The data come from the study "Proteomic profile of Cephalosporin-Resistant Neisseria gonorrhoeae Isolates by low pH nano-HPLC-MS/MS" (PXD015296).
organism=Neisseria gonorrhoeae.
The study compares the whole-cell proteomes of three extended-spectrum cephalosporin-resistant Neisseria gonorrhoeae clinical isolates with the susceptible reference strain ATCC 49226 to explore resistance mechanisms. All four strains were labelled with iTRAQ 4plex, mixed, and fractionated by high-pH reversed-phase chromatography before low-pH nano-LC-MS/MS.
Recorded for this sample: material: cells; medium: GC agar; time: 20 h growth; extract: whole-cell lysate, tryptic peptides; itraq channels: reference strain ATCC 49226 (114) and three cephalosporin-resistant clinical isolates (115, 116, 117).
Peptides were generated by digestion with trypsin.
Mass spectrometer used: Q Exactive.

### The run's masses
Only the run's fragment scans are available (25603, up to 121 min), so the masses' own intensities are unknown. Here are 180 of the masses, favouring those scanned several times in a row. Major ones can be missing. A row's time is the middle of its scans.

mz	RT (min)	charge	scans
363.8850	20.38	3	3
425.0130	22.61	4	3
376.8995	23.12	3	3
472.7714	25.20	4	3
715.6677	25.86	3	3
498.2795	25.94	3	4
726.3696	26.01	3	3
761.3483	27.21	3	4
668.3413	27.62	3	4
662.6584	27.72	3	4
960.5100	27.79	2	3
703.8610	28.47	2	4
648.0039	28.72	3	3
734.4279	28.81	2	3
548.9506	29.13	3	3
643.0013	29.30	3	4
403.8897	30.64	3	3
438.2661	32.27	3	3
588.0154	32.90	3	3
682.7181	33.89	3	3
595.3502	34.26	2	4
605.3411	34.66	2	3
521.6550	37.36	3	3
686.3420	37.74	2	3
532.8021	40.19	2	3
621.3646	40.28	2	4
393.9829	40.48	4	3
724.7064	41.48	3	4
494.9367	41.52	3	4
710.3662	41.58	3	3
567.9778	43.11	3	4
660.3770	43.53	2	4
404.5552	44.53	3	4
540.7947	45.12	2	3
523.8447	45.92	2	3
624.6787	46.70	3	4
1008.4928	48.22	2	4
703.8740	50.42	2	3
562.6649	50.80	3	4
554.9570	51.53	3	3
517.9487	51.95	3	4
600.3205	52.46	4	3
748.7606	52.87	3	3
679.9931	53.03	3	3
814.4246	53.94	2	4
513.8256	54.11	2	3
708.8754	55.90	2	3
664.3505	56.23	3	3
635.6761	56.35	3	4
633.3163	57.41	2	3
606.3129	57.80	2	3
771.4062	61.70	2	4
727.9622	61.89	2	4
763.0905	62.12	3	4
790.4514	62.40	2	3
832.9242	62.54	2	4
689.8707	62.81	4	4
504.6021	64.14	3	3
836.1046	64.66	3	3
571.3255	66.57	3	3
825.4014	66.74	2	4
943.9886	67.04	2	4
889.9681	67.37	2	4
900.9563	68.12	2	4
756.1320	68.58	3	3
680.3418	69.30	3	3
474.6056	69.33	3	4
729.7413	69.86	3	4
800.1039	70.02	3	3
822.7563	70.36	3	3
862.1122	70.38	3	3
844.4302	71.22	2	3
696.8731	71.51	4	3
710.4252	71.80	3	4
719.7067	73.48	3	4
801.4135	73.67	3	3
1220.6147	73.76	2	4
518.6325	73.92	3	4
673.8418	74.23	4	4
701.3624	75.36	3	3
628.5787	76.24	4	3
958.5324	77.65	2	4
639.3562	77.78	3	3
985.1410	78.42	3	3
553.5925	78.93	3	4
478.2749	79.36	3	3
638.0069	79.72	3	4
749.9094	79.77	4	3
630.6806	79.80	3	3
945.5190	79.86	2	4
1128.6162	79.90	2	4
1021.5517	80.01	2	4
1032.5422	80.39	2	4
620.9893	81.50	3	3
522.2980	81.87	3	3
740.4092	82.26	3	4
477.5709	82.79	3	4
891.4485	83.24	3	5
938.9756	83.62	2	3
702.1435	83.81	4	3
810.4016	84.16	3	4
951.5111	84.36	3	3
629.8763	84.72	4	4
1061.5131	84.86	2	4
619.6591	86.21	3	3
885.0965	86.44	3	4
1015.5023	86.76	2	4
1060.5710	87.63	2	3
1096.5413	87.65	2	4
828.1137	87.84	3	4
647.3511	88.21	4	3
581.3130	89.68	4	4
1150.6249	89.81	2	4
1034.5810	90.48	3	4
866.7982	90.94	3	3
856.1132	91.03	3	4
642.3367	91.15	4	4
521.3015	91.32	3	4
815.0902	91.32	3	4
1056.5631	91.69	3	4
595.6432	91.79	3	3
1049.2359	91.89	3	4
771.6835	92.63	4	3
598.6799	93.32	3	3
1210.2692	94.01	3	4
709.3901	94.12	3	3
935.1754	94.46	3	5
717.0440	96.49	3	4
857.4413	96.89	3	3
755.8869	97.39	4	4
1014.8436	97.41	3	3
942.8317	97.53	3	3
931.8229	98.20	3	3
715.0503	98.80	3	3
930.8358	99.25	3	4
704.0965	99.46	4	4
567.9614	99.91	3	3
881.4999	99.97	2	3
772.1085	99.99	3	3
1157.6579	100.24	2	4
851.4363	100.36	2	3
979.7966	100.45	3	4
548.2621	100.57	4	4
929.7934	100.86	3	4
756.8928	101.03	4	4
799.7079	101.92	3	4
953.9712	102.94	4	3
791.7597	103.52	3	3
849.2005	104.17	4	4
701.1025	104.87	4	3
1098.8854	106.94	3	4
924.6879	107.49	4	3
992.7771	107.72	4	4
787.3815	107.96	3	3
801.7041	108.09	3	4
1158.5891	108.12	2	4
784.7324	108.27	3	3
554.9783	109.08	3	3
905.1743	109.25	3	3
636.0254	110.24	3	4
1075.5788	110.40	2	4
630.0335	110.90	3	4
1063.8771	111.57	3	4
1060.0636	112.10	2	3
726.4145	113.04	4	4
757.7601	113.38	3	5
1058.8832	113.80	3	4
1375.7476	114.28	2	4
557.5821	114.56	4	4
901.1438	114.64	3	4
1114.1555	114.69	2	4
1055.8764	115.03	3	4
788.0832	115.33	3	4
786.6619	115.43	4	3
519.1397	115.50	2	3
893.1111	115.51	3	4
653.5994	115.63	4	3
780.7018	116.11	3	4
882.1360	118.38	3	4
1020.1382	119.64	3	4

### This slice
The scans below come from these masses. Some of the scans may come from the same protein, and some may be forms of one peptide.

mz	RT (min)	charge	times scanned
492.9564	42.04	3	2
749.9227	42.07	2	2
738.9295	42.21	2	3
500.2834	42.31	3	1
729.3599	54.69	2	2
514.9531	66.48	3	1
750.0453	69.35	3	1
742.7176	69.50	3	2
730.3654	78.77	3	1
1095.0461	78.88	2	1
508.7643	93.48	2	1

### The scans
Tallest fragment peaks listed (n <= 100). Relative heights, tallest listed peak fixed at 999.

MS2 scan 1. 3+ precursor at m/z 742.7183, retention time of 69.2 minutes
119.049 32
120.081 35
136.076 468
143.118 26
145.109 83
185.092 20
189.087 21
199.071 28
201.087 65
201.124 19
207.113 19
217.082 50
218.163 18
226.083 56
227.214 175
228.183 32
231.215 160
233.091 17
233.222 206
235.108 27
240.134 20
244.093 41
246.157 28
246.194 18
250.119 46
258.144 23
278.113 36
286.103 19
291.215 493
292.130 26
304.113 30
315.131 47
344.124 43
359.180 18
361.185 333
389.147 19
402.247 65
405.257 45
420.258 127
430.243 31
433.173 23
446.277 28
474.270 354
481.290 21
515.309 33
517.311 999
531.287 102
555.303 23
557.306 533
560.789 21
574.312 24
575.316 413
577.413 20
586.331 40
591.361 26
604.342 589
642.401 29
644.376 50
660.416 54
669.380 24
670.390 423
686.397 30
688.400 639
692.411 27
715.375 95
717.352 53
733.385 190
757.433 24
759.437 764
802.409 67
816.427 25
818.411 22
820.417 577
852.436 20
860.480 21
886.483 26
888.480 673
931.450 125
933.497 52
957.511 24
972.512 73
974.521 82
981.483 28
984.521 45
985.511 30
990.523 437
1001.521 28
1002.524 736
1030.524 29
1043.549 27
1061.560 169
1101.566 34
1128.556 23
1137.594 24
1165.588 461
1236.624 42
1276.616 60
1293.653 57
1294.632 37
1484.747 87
Fragment annotation: 291.215 = y1, 420.258 = y2, 517.311 = y3, 604.342 = y4, 733.385 = y5, 820.417 = y6, 933.497 = y7, 990.523 = y8, 1061.560 = y9, 531.287 = y9^2, 246.157 = b1, 361.185 = b2, 474.270 = b3, 575.316 = b4, 688.400 = b5, 759.437 = b6, 888.480 = b7, 1002.524 = b8, 1165.588 = b9, 1236.624 = b10, 1293.653 = b11, 402.247 = y2-H2O, 586.331 = y4-H2O, 715.375 = y5-H2O, 802.409 = y6-H2O, 972.512 = y8-H2O, 1043.549 = y9-H2O, 557.306 = b4-H2O, 670.390 = b5-H2O, 984.521 = b8-H2O, 1276.616 = b11-NH3, 218.163 = a1, 446.277 = a3, 860.480 = a7, 1137.594 = a9, 185.092 = int. SP, 189.087 = int. SE-CO, 199.071 = int. SE-H2O, 201.087 = int. AE, 201.124 = int. LS, 207.113 = int. YA-CO, 217.082 = int. SE, 226.083 = int. EN-H2O, 235.108 = int. YA, 240.134 = int. GLS-H2O, 244.093 = int. EN, 250.119 = int. NY-CO, 258.144 = int. GLS, 278.113 = int. NY, 286.103 = int. SES-H2O, 292.130 = int. YAG, 304.113 = int. SES, 315.131 = int. AEN, 136.076 = imm Y, 145.109 = intact tag
Possible identities: {"(itraq4)-TDITLAENYAGLSESPEK(itraq4)": "99%"}
Protein: Phosphoenolpyruvate carboxylase (ppc, Q5F5A9)

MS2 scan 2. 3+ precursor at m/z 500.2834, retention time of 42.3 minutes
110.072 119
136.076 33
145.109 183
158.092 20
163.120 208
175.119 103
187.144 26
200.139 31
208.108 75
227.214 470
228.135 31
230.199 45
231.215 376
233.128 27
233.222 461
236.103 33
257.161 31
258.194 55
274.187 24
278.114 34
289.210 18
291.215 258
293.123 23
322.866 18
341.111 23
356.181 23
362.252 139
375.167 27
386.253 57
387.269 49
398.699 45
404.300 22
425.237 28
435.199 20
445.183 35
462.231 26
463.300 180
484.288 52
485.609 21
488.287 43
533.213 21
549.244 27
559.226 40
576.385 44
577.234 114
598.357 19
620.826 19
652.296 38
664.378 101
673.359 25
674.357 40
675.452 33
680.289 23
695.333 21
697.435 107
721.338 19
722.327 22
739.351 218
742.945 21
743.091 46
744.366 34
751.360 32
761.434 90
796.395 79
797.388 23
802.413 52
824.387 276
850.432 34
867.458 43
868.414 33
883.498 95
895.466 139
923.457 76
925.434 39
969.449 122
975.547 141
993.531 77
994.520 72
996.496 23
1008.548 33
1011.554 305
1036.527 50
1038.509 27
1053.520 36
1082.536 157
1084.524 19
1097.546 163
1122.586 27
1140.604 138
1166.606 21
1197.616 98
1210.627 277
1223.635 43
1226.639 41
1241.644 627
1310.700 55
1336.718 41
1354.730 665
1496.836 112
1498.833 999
Fragment annotation: 291.215 = y1, 362.252 = y2, 463.300 = y3, 576.385 = y4, 675.452 = y5, 883.498 = y7, 1011.554 = y8, 1140.604 = y9, 1241.644 = y10, 258.194 = b1, 488.287 = b3, 673.359 = b5, 824.387 = b6, 923.457 = b7, 274.187 = y1-NH3, 994.520 = y8-NH3, 1122.586 = y9-H2O, 1223.635 = y10-H2O, 230.199 = a1, 796.395 = a6, 895.466 = a7, 1498.833 = parent, 145.109 = intact tag
Possible identities: {"(itraq4)-ITEQGEVITAK(itraq4) with a sodium ion in place of a proton (+21.982 Da) (unlocalised)": "90%"}
Protein: Phosphoenolpyruvate carboxylase (ppc, Q5F5A9)

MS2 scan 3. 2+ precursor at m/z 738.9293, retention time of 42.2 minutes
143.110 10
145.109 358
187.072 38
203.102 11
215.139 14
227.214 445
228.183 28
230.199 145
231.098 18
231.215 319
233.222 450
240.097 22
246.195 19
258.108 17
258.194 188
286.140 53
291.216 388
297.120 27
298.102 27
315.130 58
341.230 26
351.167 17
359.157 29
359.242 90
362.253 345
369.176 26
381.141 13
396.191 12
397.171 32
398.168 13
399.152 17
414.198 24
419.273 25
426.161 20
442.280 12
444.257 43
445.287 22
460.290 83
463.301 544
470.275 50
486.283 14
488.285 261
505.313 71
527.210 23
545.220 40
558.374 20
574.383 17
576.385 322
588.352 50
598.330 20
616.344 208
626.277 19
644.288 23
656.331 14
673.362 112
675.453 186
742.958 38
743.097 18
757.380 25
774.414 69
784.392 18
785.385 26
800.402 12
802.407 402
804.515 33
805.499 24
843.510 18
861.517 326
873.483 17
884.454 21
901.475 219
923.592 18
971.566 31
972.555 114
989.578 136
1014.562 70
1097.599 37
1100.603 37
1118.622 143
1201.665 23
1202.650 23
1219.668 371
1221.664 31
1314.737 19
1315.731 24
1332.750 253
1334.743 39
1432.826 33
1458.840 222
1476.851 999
Relative to scan 2, the neutral mass is about 21.98 Da lighter. Shared peaks include that scan's b1, b3, b5, y1, y2, y3, y4 and y5. Moved by the same mass: that scan's b6 to 802.407, b7 to 901.475, y7 to 861.517, y8 to 989.578, y9 to 1118.622.
Fragment annotation: 291.216 = y1, 362.253 = y2, 463.301 = y3, 576.385 = y4, 675.453 = y5, 861.517 = y7, 989.578 = y8, 1118.622 = y9, 1219.668 = y10, 258.194 = b1, 359.242 = b2, 488.285 = b3, 616.344 = b4, 673.362 = b5, 802.407 = b6, 901.475 = b7, 1014.562 = b8, 445.287 = y3-H2O, 558.374 = y4-H2O, 843.510 = y7-H2O, 971.566 = y8-H2O, 972.555 = y8-NH3, 486.283 = y8-H2O^2, 1100.603 = y9-H2O, 1201.665 = y10-H2O, 1202.650 = y10-NH3, 341.230 = b2-H2O, 470.275 = b3-H2O, 598.330 = b4-H2O, 784.392 = b6-H2O, 785.385 = b6-NH3, 884.454 = b7-NH3, 1097.599 = b9-H2O, 230.199 = a1, 460.290 = a3, 588.352 = a4, 774.414 = a6, 873.483 = a7, 1476.851 = parent, 187.072 = int. GE, 203.102 = int. TE-CO, 215.139 = int. IT, 231.098 = int. TE, 240.097 = int. EQ-H2O, 258.108 = int. EQ, 286.140 = int. GEV, 297.120 = int. EQG-H2O, 315.130 = int. EQG, 359.157 = int. TEQ, 414.198 = int. QGEV, 145.109 = intact tag
Possible identities: {"(itraq4)-ITEQGEVITAK(itraq4)": "99%"}
Protein: Phosphoenolpyruvate carboxylase (ppc, Q5F5A9)

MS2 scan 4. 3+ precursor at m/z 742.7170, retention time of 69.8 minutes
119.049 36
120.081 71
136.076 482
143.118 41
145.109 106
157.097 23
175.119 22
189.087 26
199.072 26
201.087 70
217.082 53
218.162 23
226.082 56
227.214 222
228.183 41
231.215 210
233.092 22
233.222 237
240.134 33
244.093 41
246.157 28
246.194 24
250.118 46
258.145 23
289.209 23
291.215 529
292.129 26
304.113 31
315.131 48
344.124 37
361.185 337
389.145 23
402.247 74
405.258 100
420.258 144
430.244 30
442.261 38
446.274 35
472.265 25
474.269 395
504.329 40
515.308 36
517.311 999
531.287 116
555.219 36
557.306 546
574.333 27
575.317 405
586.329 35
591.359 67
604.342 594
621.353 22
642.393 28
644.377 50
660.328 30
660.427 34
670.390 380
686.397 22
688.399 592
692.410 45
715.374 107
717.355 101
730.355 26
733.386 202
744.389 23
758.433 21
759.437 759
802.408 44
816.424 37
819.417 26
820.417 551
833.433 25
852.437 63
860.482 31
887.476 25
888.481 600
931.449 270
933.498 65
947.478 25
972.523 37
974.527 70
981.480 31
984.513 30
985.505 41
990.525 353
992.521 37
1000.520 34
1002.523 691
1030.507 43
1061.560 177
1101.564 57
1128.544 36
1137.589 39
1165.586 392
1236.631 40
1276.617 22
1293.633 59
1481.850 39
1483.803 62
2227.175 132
Same precursor as scan 1. Recurring here: scan 1's y3, y4, y5, y6, y7, y8, y9 and y9^2.
Fragment annotation: 291.215 = y1, 420.258 = y2, 517.311 = y3, 604.342 = y4, 733.386 = y5, 820.417 = y6, 933.498 = y7, 990.525 = y8, 1061.560 = y9, 531.287 = y9^2, 246.157 = b1, 361.185 = b2, 474.269 = b3, 575.317 = b4, 688.399 = b5, 759.437 = b6, 888.481 = b7, 1002.523 = b8, 1165.586 = b9, 1236.631 = b10, 1293.633 = b11, 402.247 = y2-H2O, 586.329 = y4-H2O, 715.374 = y5-H2O, 802.408 = y6-H2O, 557.306 = b4-H2O, 670.390 = b5-H2O, 984.513 = b8-H2O, 985.505 = b8-NH3, 1276.617 = b11-NH3, 218.162 = a1, 446.274 = a3, 860.482 = a7, 974.527 = a8, 1137.589 = a9, 189.087 = int. SE-CO, 199.072 = int. SE-H2O, 201.087 = int. AE, 217.082 = int. SE, 226.082 = int. EN-H2O, 240.134 = int. GLS-H2O, 244.093 = int. EN, 258.145 = int. GLS, 292.129 = int. YAG, 304.113 = int. SES, 315.131 = int. AEN, 136.076 = imm Y, 145.109 = intact tag
Possible identities: {"(itraq4)-TDITLAENYAGLSESPEK(itraq4)": "99%"}
Protein: Phosphoenolpyruvate carboxylase (ppc, Q5F5A9)

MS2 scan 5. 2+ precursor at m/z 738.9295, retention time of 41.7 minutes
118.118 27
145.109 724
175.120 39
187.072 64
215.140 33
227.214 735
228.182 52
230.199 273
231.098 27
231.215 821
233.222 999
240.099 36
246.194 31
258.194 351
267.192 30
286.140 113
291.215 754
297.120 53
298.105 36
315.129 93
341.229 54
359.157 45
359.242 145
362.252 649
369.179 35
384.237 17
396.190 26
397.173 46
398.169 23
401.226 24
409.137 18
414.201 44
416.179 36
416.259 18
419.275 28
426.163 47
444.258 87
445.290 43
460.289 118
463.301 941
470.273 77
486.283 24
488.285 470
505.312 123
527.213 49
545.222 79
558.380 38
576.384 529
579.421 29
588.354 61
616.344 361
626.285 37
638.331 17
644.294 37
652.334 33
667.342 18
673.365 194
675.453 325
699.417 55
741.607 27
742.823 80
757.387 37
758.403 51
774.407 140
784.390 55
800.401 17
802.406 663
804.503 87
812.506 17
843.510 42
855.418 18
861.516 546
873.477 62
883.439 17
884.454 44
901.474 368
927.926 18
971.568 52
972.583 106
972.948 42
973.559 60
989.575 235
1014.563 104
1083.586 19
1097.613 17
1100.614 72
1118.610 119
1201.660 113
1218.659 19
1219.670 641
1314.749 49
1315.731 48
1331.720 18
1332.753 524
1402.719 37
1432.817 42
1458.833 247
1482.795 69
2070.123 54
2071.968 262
Same precursor as scan 3. The peaks in common include scan 3's y2, y3, y4, y5, y7, y8, y9 and y10.
Fragment annotation: 291.215 = y1, 362.252 = y2, 463.301 = y3, 576.384 = y4, 675.453 = y5, 804.503 = y6, 861.516 = y7, 989.575 = y8, 1118.610 = y9, 1219.670 = y10, 258.194 = b1, 359.242 = b2, 488.285 = b3, 616.344 = b4, 673.365 = b5, 802.406 = b6, 901.474 = b7, 1014.563 = b8, 445.290 = y3-H2O, 843.510 = y7-H2O, 971.568 = y8-H2O, 486.283 = y8-H2O^2, 1100.614 = y9-H2O, 1201.660 = y10-H2O, 341.229 = b2-H2O, 470.273 = b3-H2O, 784.390 = b6-H2O, 884.454 = b7-NH3, 230.199 = a1, 460.289 = a3, 873.477 = a7, 187.072 = int. GE, 215.140 = int. IT, 231.098 = int. TE, 286.140 = int. GEV, 297.120 = int. EQG-H2O, 315.129 = int. EQG, 359.157 = int. TEQ, 414.201 = int. QGEV, 416.179 = int. TEQG, 145.109 = intact tag
Possible identities: {"(itraq4)-ITEQGEVITAK(itraq4)": "99%"}
Protein: Phosphoenolpyruvate carboxylase (ppc, Q5F5A9)

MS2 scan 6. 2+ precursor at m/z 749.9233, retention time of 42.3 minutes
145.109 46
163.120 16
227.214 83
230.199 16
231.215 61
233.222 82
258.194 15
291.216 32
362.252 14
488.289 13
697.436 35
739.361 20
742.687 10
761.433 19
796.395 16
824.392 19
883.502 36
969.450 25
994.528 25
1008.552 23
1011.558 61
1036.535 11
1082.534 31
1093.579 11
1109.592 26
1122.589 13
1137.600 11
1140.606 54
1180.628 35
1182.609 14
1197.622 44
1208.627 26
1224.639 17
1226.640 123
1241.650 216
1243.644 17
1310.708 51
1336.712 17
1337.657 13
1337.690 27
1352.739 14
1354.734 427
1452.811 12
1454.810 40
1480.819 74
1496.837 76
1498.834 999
The same neutral mass as scan 2, in a different charge state and at about the same time. Recurring here: that scan's b3, b6, y1, y2, y7, y8, y9 and y10.
Fragment annotation: 291.216 = y1, 362.252 = y2, 883.502 = y7, 1011.558 = y8, 1140.606 = y9, 1241.650 = y10, 258.194 = b1, 488.289 = b3, 824.392 = b6, 1036.535 = b8, 1137.600 = b9, 1208.627 = b10, 994.528 = y8-NH3, 1122.589 = y9-H2O, 230.199 = a1, 796.395 = a6, 1008.552 = a8, 1109.592 = a9, 1180.628 = a10, 1498.834 = parent, 145.109 = intact tag
Possible identities: {"(itraq4)-ITEQGEVITAK(itraq4) with a sodium ion in place of a proton (+21.982 Da) (unlocalised)": "90%"}
Protein: Phosphoenolpyruvate carboxylase (ppc, Q5F5A9)

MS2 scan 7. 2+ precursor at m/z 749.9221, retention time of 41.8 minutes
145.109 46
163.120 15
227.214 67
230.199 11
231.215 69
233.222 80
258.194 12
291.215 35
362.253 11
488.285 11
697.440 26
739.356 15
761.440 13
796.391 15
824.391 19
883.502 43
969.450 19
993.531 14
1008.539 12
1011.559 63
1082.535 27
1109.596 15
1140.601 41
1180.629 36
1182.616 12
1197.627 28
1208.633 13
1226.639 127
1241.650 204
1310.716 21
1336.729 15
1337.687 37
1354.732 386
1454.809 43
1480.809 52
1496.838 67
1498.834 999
Same neutral mass as scan 2, in a different charge state. Recurring here: scan 2's b3, b6, y1, y2, y7, y8, y9 and y10.
Fragment annotation: 291.215 = y1, 362.253 = y2, 883.502 = y7, 1011.559 = y8, 1140.601 = y9, 1241.650 = y10, 258.194 = b1, 488.285 = b3, 824.391 = b6, 1208.633 = b10, 230.199 = a1, 796.391 = a6, 1180.629 = a10, 1498.834 = parent, 145.109 = intact tag
Possible identities: {"(itraq4)-ITEQGEVITAK(itraq4) + a sodium ion in place of a proton (+21.982 Da) (site open)": "90%"}
Protein: Phosphoenolpyruvate carboxylase (ppc, Q5F5A9)

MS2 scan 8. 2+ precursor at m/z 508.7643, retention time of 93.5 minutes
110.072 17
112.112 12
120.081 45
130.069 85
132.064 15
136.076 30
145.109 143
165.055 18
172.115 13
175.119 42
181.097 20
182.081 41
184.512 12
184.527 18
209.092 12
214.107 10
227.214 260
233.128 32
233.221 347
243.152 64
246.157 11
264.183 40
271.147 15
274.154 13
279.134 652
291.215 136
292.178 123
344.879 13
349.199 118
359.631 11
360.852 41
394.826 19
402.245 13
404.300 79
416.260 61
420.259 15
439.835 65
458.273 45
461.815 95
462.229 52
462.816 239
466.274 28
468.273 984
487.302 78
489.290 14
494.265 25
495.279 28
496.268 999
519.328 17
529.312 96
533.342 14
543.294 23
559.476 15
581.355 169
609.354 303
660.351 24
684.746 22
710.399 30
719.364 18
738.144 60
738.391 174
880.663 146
Fragment annotation: 182.081 = y1, 279.134 = y2, 292.178 = b1, 349.199 = b2, 496.268 = b3, 609.354 = b4, 738.391 = b5, 264.183 = a1, 468.273 = a3, 581.355 = a4, 710.399 = a5, 120.081 = imm F, 136.076 = imm Y, 145.109 = intact tag
Possible identities: {"(itraq4)-FGFLEPY": "95%"}
Protein: Phosphoenolpyruvate carboxylase (ppc, Q5F5A9)

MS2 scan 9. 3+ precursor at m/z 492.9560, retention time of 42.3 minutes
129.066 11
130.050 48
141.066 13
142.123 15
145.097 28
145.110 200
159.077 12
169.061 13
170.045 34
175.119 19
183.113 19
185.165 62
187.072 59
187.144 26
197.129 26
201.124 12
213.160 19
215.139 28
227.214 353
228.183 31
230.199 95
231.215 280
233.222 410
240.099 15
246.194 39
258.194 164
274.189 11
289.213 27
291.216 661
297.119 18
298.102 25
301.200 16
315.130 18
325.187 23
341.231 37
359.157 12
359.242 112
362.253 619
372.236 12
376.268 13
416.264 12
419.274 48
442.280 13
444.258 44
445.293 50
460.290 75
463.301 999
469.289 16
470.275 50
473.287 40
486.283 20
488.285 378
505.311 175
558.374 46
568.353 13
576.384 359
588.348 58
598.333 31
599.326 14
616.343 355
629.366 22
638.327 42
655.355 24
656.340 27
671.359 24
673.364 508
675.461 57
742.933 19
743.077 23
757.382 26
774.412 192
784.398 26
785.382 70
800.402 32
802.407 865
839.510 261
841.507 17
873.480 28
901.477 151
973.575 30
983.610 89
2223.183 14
Same neutral mass as scan 5, at another charge. Recurring here: scan 5's b4, b5, b6, b7, y1, y2, y3 and y4.
Fragment annotation: 291.216 = y1, 362.253 = y2, 463.301 = y3, 576.384 = y4, 258.194 = b1, 359.242 = b2, 488.285 = b3, 616.343 = b4, 673.364 = b5, 802.407 = b6, 901.477 = b7, 274.189 = y1-NH3, 445.293 = y3-H2O, 558.374 = y4-H2O, 486.283 = y8-H2O^2, 341.231 = b2-H2O, 470.275 = b3-H2O, 598.333 = b4-H2O, 655.355 = b5-H2O, 656.340 = b5-NH3, 784.398 = b6-H2O, 785.382 = b6-NH3, 230.199 = a1, 460.290 = a3, 588.348 = a4, 774.412 = a6, 873.480 = a7, 159.077 = int. GE-CO, 169.061 = int. GE-H2O, 185.165 = int. VI-CO, 187.072 = int. GE, 187.144 = int. IT-CO, 197.129 = int. IT-H2O, 213.160 = int. VI, 215.139 = int. IT, 297.119 = int. EQG-H2O, 315.130 = int. EQG, 359.157 = int. TEQ, 145.110 = intact tag
Possible identities: {"(itraq4)-ITEQGEVITAK(itraq4)": "99%"}
Protein: Phosphoenolpyruvate carboxylase (ppc, Q5F5A9)

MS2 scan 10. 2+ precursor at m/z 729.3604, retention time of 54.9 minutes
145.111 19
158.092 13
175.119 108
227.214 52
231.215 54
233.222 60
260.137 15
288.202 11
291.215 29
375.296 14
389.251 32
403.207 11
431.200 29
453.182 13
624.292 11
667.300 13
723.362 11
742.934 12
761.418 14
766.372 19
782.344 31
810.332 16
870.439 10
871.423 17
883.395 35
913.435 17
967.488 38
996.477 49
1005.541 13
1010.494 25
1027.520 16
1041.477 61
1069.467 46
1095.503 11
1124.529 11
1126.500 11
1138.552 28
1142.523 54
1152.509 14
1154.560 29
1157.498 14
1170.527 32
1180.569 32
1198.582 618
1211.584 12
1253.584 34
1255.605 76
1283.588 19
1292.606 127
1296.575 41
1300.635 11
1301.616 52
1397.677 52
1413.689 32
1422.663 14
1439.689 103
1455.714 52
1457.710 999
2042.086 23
Fragment annotation: -
Possible identities: not identified

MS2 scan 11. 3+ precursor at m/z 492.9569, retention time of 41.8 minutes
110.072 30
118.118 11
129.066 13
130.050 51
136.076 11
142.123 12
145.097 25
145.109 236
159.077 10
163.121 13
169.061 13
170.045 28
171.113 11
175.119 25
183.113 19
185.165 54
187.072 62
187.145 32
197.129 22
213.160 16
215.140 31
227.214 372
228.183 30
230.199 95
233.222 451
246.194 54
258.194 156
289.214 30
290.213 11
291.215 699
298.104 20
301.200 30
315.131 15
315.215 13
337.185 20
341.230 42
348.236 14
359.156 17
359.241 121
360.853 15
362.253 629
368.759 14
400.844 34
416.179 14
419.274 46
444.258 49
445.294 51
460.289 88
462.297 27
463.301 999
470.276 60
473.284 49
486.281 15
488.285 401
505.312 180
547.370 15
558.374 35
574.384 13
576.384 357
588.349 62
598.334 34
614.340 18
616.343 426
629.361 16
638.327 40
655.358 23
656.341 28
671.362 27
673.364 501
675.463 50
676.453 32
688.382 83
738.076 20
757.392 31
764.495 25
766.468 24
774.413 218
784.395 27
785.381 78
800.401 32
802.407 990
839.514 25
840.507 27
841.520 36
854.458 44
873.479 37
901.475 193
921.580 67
The same precursor as scan 9. Shared peaks include scan 9's b4, b5, b6, b7, y1, y2, y3 and y4.
Fragment annotation: 291.215 = y1, 362.253 = y2, 463.301 = y3, 576.384 = y4, 258.194 = b1, 359.241 = b2, 488.285 = b3, 616.343 = b4, 673.364 = b5, 802.407 = b6, 901.475 = b7, 445.294 = y3-H2O, 558.374 = y4-H2O, 341.230 = b2-H2O, 470.276 = b3-H2O, 598.334 = b4-H2O, 655.358 = b5-H2O, 656.341 = b5-NH3, 784.395 = b6-H2O, 785.381 = b6-NH3, 230.199 = a1, 460.289 = a3, 588.349 = a4, 774.413 = a6, 873.479 = a7, 159.077 = int. GE-CO, 169.061 = int. GE-H2O, 185.165 = int. VI-CO, 187.072 = int. GE, 187.145 = int. IT-CO, 197.129 = int. IT-H2O, 213.160 = int. VI, 215.140 = int. IT, 315.131 = int. EQG, 359.156 = int. TEQ, 416.179 = int. TEQG, 145.109 = intact tag
Possible identities: {"(itraq4)-ITEQGEVITAK(itraq4)": "99%"}
Protein: Phosphoenolpyruvate carboxylase (ppc, Q5F5A9)

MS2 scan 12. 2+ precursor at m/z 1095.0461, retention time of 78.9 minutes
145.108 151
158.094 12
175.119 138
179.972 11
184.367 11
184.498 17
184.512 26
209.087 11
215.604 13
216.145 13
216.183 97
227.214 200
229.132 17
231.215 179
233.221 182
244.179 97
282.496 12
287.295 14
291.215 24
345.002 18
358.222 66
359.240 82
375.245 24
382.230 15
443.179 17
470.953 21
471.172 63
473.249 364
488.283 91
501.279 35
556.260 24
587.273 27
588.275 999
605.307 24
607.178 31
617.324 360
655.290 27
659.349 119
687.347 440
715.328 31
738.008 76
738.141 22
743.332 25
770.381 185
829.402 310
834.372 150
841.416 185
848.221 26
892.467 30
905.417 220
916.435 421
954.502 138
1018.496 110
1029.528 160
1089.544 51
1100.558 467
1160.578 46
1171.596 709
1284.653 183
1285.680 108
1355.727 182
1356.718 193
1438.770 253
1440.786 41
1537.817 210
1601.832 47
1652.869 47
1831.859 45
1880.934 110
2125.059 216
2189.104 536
Fragment annotation: 175.119 = y1, 359.240 = y3, 488.283 = y4, 617.324 = y5, 829.402 = y7, 916.435 = y8, 1029.528 = y9, 1100.558 = y10, 1171.596 = y11, 1355.727 = y13, 1601.832 = y15, 1831.859 = y17, 244.179 = b1, 358.222 = b2, 473.249 = b3, 588.275 = b4, 687.347 = b5, 834.372 = b6, 905.417 = b7, 1018.496 = b8, 1089.544 = b9, 1160.578 = b10, 158.094 = y1-NH3, 229.132 = y2-NH3, 715.328 = y6-NH3, 1537.817 = y15-CH4SO, 770.381 = b6-CH4SO, 841.416 = b7-CH4SO, 954.502 = b8-CH4SO, 216.183 = a1, 659.349 = a5, 471.172 = int. PDEE, 655.290 = int. PDEEIA, 145.108 = intact tag
Possible identities: {"(itraq4)-VNDDVM(ox)ALAALSPDEEIAR": "99%"}
Protein: Phosphoenolpyruvate carboxylase (ppc, Q5F5A9)

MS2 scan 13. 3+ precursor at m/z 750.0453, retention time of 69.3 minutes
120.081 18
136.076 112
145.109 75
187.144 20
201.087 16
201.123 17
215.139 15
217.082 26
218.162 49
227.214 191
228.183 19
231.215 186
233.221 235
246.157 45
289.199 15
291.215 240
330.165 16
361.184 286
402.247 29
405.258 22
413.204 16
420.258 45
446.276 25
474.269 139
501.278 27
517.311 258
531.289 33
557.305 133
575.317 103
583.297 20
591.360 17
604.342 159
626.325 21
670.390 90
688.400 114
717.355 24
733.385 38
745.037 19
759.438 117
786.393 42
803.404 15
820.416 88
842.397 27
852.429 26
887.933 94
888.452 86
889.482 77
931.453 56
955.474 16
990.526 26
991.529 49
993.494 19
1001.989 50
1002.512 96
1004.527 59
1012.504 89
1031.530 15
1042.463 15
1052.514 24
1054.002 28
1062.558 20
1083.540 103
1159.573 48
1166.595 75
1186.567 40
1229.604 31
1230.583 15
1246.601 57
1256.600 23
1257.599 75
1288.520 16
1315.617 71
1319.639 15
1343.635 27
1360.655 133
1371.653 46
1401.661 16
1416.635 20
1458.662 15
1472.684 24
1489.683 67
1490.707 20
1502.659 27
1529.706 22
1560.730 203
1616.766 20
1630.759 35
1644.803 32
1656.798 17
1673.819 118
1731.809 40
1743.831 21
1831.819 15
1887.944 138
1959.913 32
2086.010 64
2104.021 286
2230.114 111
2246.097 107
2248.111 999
Compared with scan 1, this peptide measures about 21.98 Da heavier. Recurring here: that scan's b3, b4, b5, b6, y1, y2, y3 and y4. Moved by the same mass: that scan's y6 to 842.397, y7 to 955.474, y8 to 1012.504, y9 to 1083.540.
Fragment annotation: 291.215 = y1, 420.258 = y2, 517.311 = y3, 604.342 = y4, 842.397 = y6, 955.474 = y7, 1012.504 = y8, 1083.540 = y9, 1246.601 = y10, 1360.655 = y11, 1489.683 = y12, 1560.730 = y13, 1673.819 = y14, 887.933 = y15^2, 1887.944 = y16, 1001.989 = y17^2, 246.157 = b1, 361.184 = b2, 474.269 = b3, 575.317 = b4, 688.400 = b5, 759.438 = b6, 1731.809 = b15, 402.247 = y2-H2O, 1656.798 = y14-NH3, 557.305 = b4-H2O, 670.390 = b5-H2O, 218.162 = a1, 446.276 = a3, 2248.111 = parent, 187.144 = int. IT-CO, 201.087 = int. AE, 201.123 = int. LS, 215.139 = int. IT, 330.165 = int. DIT, 136.076 = imm Y, 145.109 = intact tag
Possible identities: {"(itraq4)-TDITLAENYAGLSESPEK(itraq4) with a sodium ion in place of a proton (+21.982 Da) (unlocalised)": "90%"}
Protein: Phosphoenolpyruvate carboxylase (ppc, Q5F5A9)

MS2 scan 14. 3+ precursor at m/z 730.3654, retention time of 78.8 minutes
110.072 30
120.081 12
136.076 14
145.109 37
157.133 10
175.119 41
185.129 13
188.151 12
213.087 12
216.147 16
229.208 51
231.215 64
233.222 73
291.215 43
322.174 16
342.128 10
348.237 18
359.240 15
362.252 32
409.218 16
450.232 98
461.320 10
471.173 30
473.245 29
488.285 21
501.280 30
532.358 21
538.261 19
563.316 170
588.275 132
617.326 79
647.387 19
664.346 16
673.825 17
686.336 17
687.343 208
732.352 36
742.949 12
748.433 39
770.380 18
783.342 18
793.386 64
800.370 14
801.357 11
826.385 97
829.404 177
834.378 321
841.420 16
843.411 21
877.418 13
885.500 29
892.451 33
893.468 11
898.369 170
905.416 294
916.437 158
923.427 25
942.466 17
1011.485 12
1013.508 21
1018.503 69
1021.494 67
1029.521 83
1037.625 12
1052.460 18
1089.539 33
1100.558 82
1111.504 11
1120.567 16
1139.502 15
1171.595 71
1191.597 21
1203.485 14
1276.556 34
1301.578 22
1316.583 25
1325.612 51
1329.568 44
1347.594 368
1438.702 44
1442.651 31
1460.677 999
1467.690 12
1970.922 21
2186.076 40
The same neutral mass as scan 12, in a different charge state and at about the same time. Shared peaks include that scan's y3, y4, y5, y7, y8, y9, y10 and y11.
Fragment annotation: 175.119 = y1, 359.240 = y3, 488.285 = y4, 617.326 = y5, 732.352 = y6, 829.404 = y7, 916.437 = y8, 1029.521 = y9, 1100.558 = y10, 1171.595 = y11, 473.245 = b3, 588.275 = b4, 687.343 = b5, 834.378 = b6, 905.416 = b7, 1018.503 = b8, 1089.539 = b9, 770.380 = b6-CH4SO, 841.420 = b7-CH4SO, 877.418 = a7, 342.128 = int. PDE, 471.173 = int. PDEE, 145.109 = intact tag
Possible identities: {"(itraq4)-VNDDVM(ox)ALAALSPDEEIAR": "99%"}
Protein: Phosphoenolpyruvate carboxylase (ppc, Q5F5A9)
Apparently also in the isolation window: (itraq4)-AVGEYEVEVALHTDAVAK(itraq4) (3+, m/z 730.40): 291.215 = y1, 362.252 = y2, 461.320 = y3, 501.280 = b4, 532.358 = y4, 647.387 = y5, 664.346 = b5, 748.433 = y6, 793.386 = b6, 892.451 = b7, 1021.494 = b8, 1120.567 = b9, 1191.597 = b10

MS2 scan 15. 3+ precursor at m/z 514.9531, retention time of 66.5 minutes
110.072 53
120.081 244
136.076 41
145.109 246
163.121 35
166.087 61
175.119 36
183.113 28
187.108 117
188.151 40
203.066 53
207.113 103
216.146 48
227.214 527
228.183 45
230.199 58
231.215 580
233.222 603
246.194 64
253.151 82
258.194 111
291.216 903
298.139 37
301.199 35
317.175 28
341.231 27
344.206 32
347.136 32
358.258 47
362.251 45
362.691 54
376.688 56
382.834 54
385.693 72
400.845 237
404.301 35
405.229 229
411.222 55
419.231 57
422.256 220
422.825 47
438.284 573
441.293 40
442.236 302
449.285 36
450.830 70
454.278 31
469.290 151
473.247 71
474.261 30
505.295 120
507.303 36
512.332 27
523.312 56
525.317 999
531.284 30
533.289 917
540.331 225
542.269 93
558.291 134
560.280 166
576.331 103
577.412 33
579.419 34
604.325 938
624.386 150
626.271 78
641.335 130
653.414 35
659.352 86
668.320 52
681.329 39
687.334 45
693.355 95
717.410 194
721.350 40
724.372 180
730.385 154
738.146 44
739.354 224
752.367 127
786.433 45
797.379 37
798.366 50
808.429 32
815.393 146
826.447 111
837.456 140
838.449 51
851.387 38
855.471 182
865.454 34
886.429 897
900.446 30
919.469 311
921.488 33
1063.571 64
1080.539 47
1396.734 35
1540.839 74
Fragment annotation: 291.216 = y1, 438.284 = y2, 525.317 = y3, 624.386 = y4, 826.447 = y6, 258.194 = b1, 405.229 = b2, 533.289 = b3, 604.325 = b4, 717.410 = b5, 919.469 = b7, 507.303 = y3-H2O, 808.429 = y6-H2O, 341.231 = b2-CH4SO, 469.290 = b3-CH4SO, 540.331 = b4-CH4SO, 653.414 = b5-CH4SO, 786.433 = b6-H2O, 855.471 = b7-CH4SO, 230.199 = a1, 505.295 = a3, 576.331 = a4, 187.108 = int. VS, 203.066 = int. SD, 120.081 = imm F, 145.109 = intact tag
Possible identities: {"(itraq4)-LM(ox)QALSDVSFK(itraq4)": "99%"}
Protein: Phosphoenolpyruvate carboxylase (ppc, Q5F5A9)

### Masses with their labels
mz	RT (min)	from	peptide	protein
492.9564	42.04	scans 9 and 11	(itraq4)-ITEQGEVITAK(itraq4)	ppc
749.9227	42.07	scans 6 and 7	(itraq4)-ITEQGEVITAK(itraq4) with a sodium ion in place of a proton (+21.982 Da) (unlocalised)	ppc
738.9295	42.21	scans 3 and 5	(itraq4)-ITEQGEVITAK(itraq4)	ppc
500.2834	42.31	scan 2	(itraq4)-ITEQGEVITAK(itraq4) + a sodium ion in place of a proton (+21.982 Da) (site open)	ppc
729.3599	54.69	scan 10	no label	-
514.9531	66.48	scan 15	(itraq4)-LM(ox)QALSDVSFK(itraq4)	ppc
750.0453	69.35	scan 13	(itraq4)-TDITLAENYAGLSESPEK(itraq4), carrying a sodium ion in place of a proton (+21.982 Da) at an undetermined site	ppc
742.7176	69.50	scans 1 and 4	(itraq4)-TDITLAENYAGLSESPEK(itraq4)	ppc
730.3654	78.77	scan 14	(itraq4)-VNDDVM(ox)ALAALSPDEEIAR	ppc
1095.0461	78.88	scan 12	(itraq4)-VNDDVM(ox)ALAALSPDEEIAR	ppc
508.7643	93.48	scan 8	(itraq4)-FGFLEPY	ppc

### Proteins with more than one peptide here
- Scans 1, 2, 3, 4, 5, 6, 7, 8, 9, 11, 12, 13, 14 and 15: 5 peptides of Phosphoenolpyruvate carboxylase (ppc, Q5F5A9). These scans cover residues 298-316, 347-353, 632-642, 676-686 and 795-812 of its 900 residues.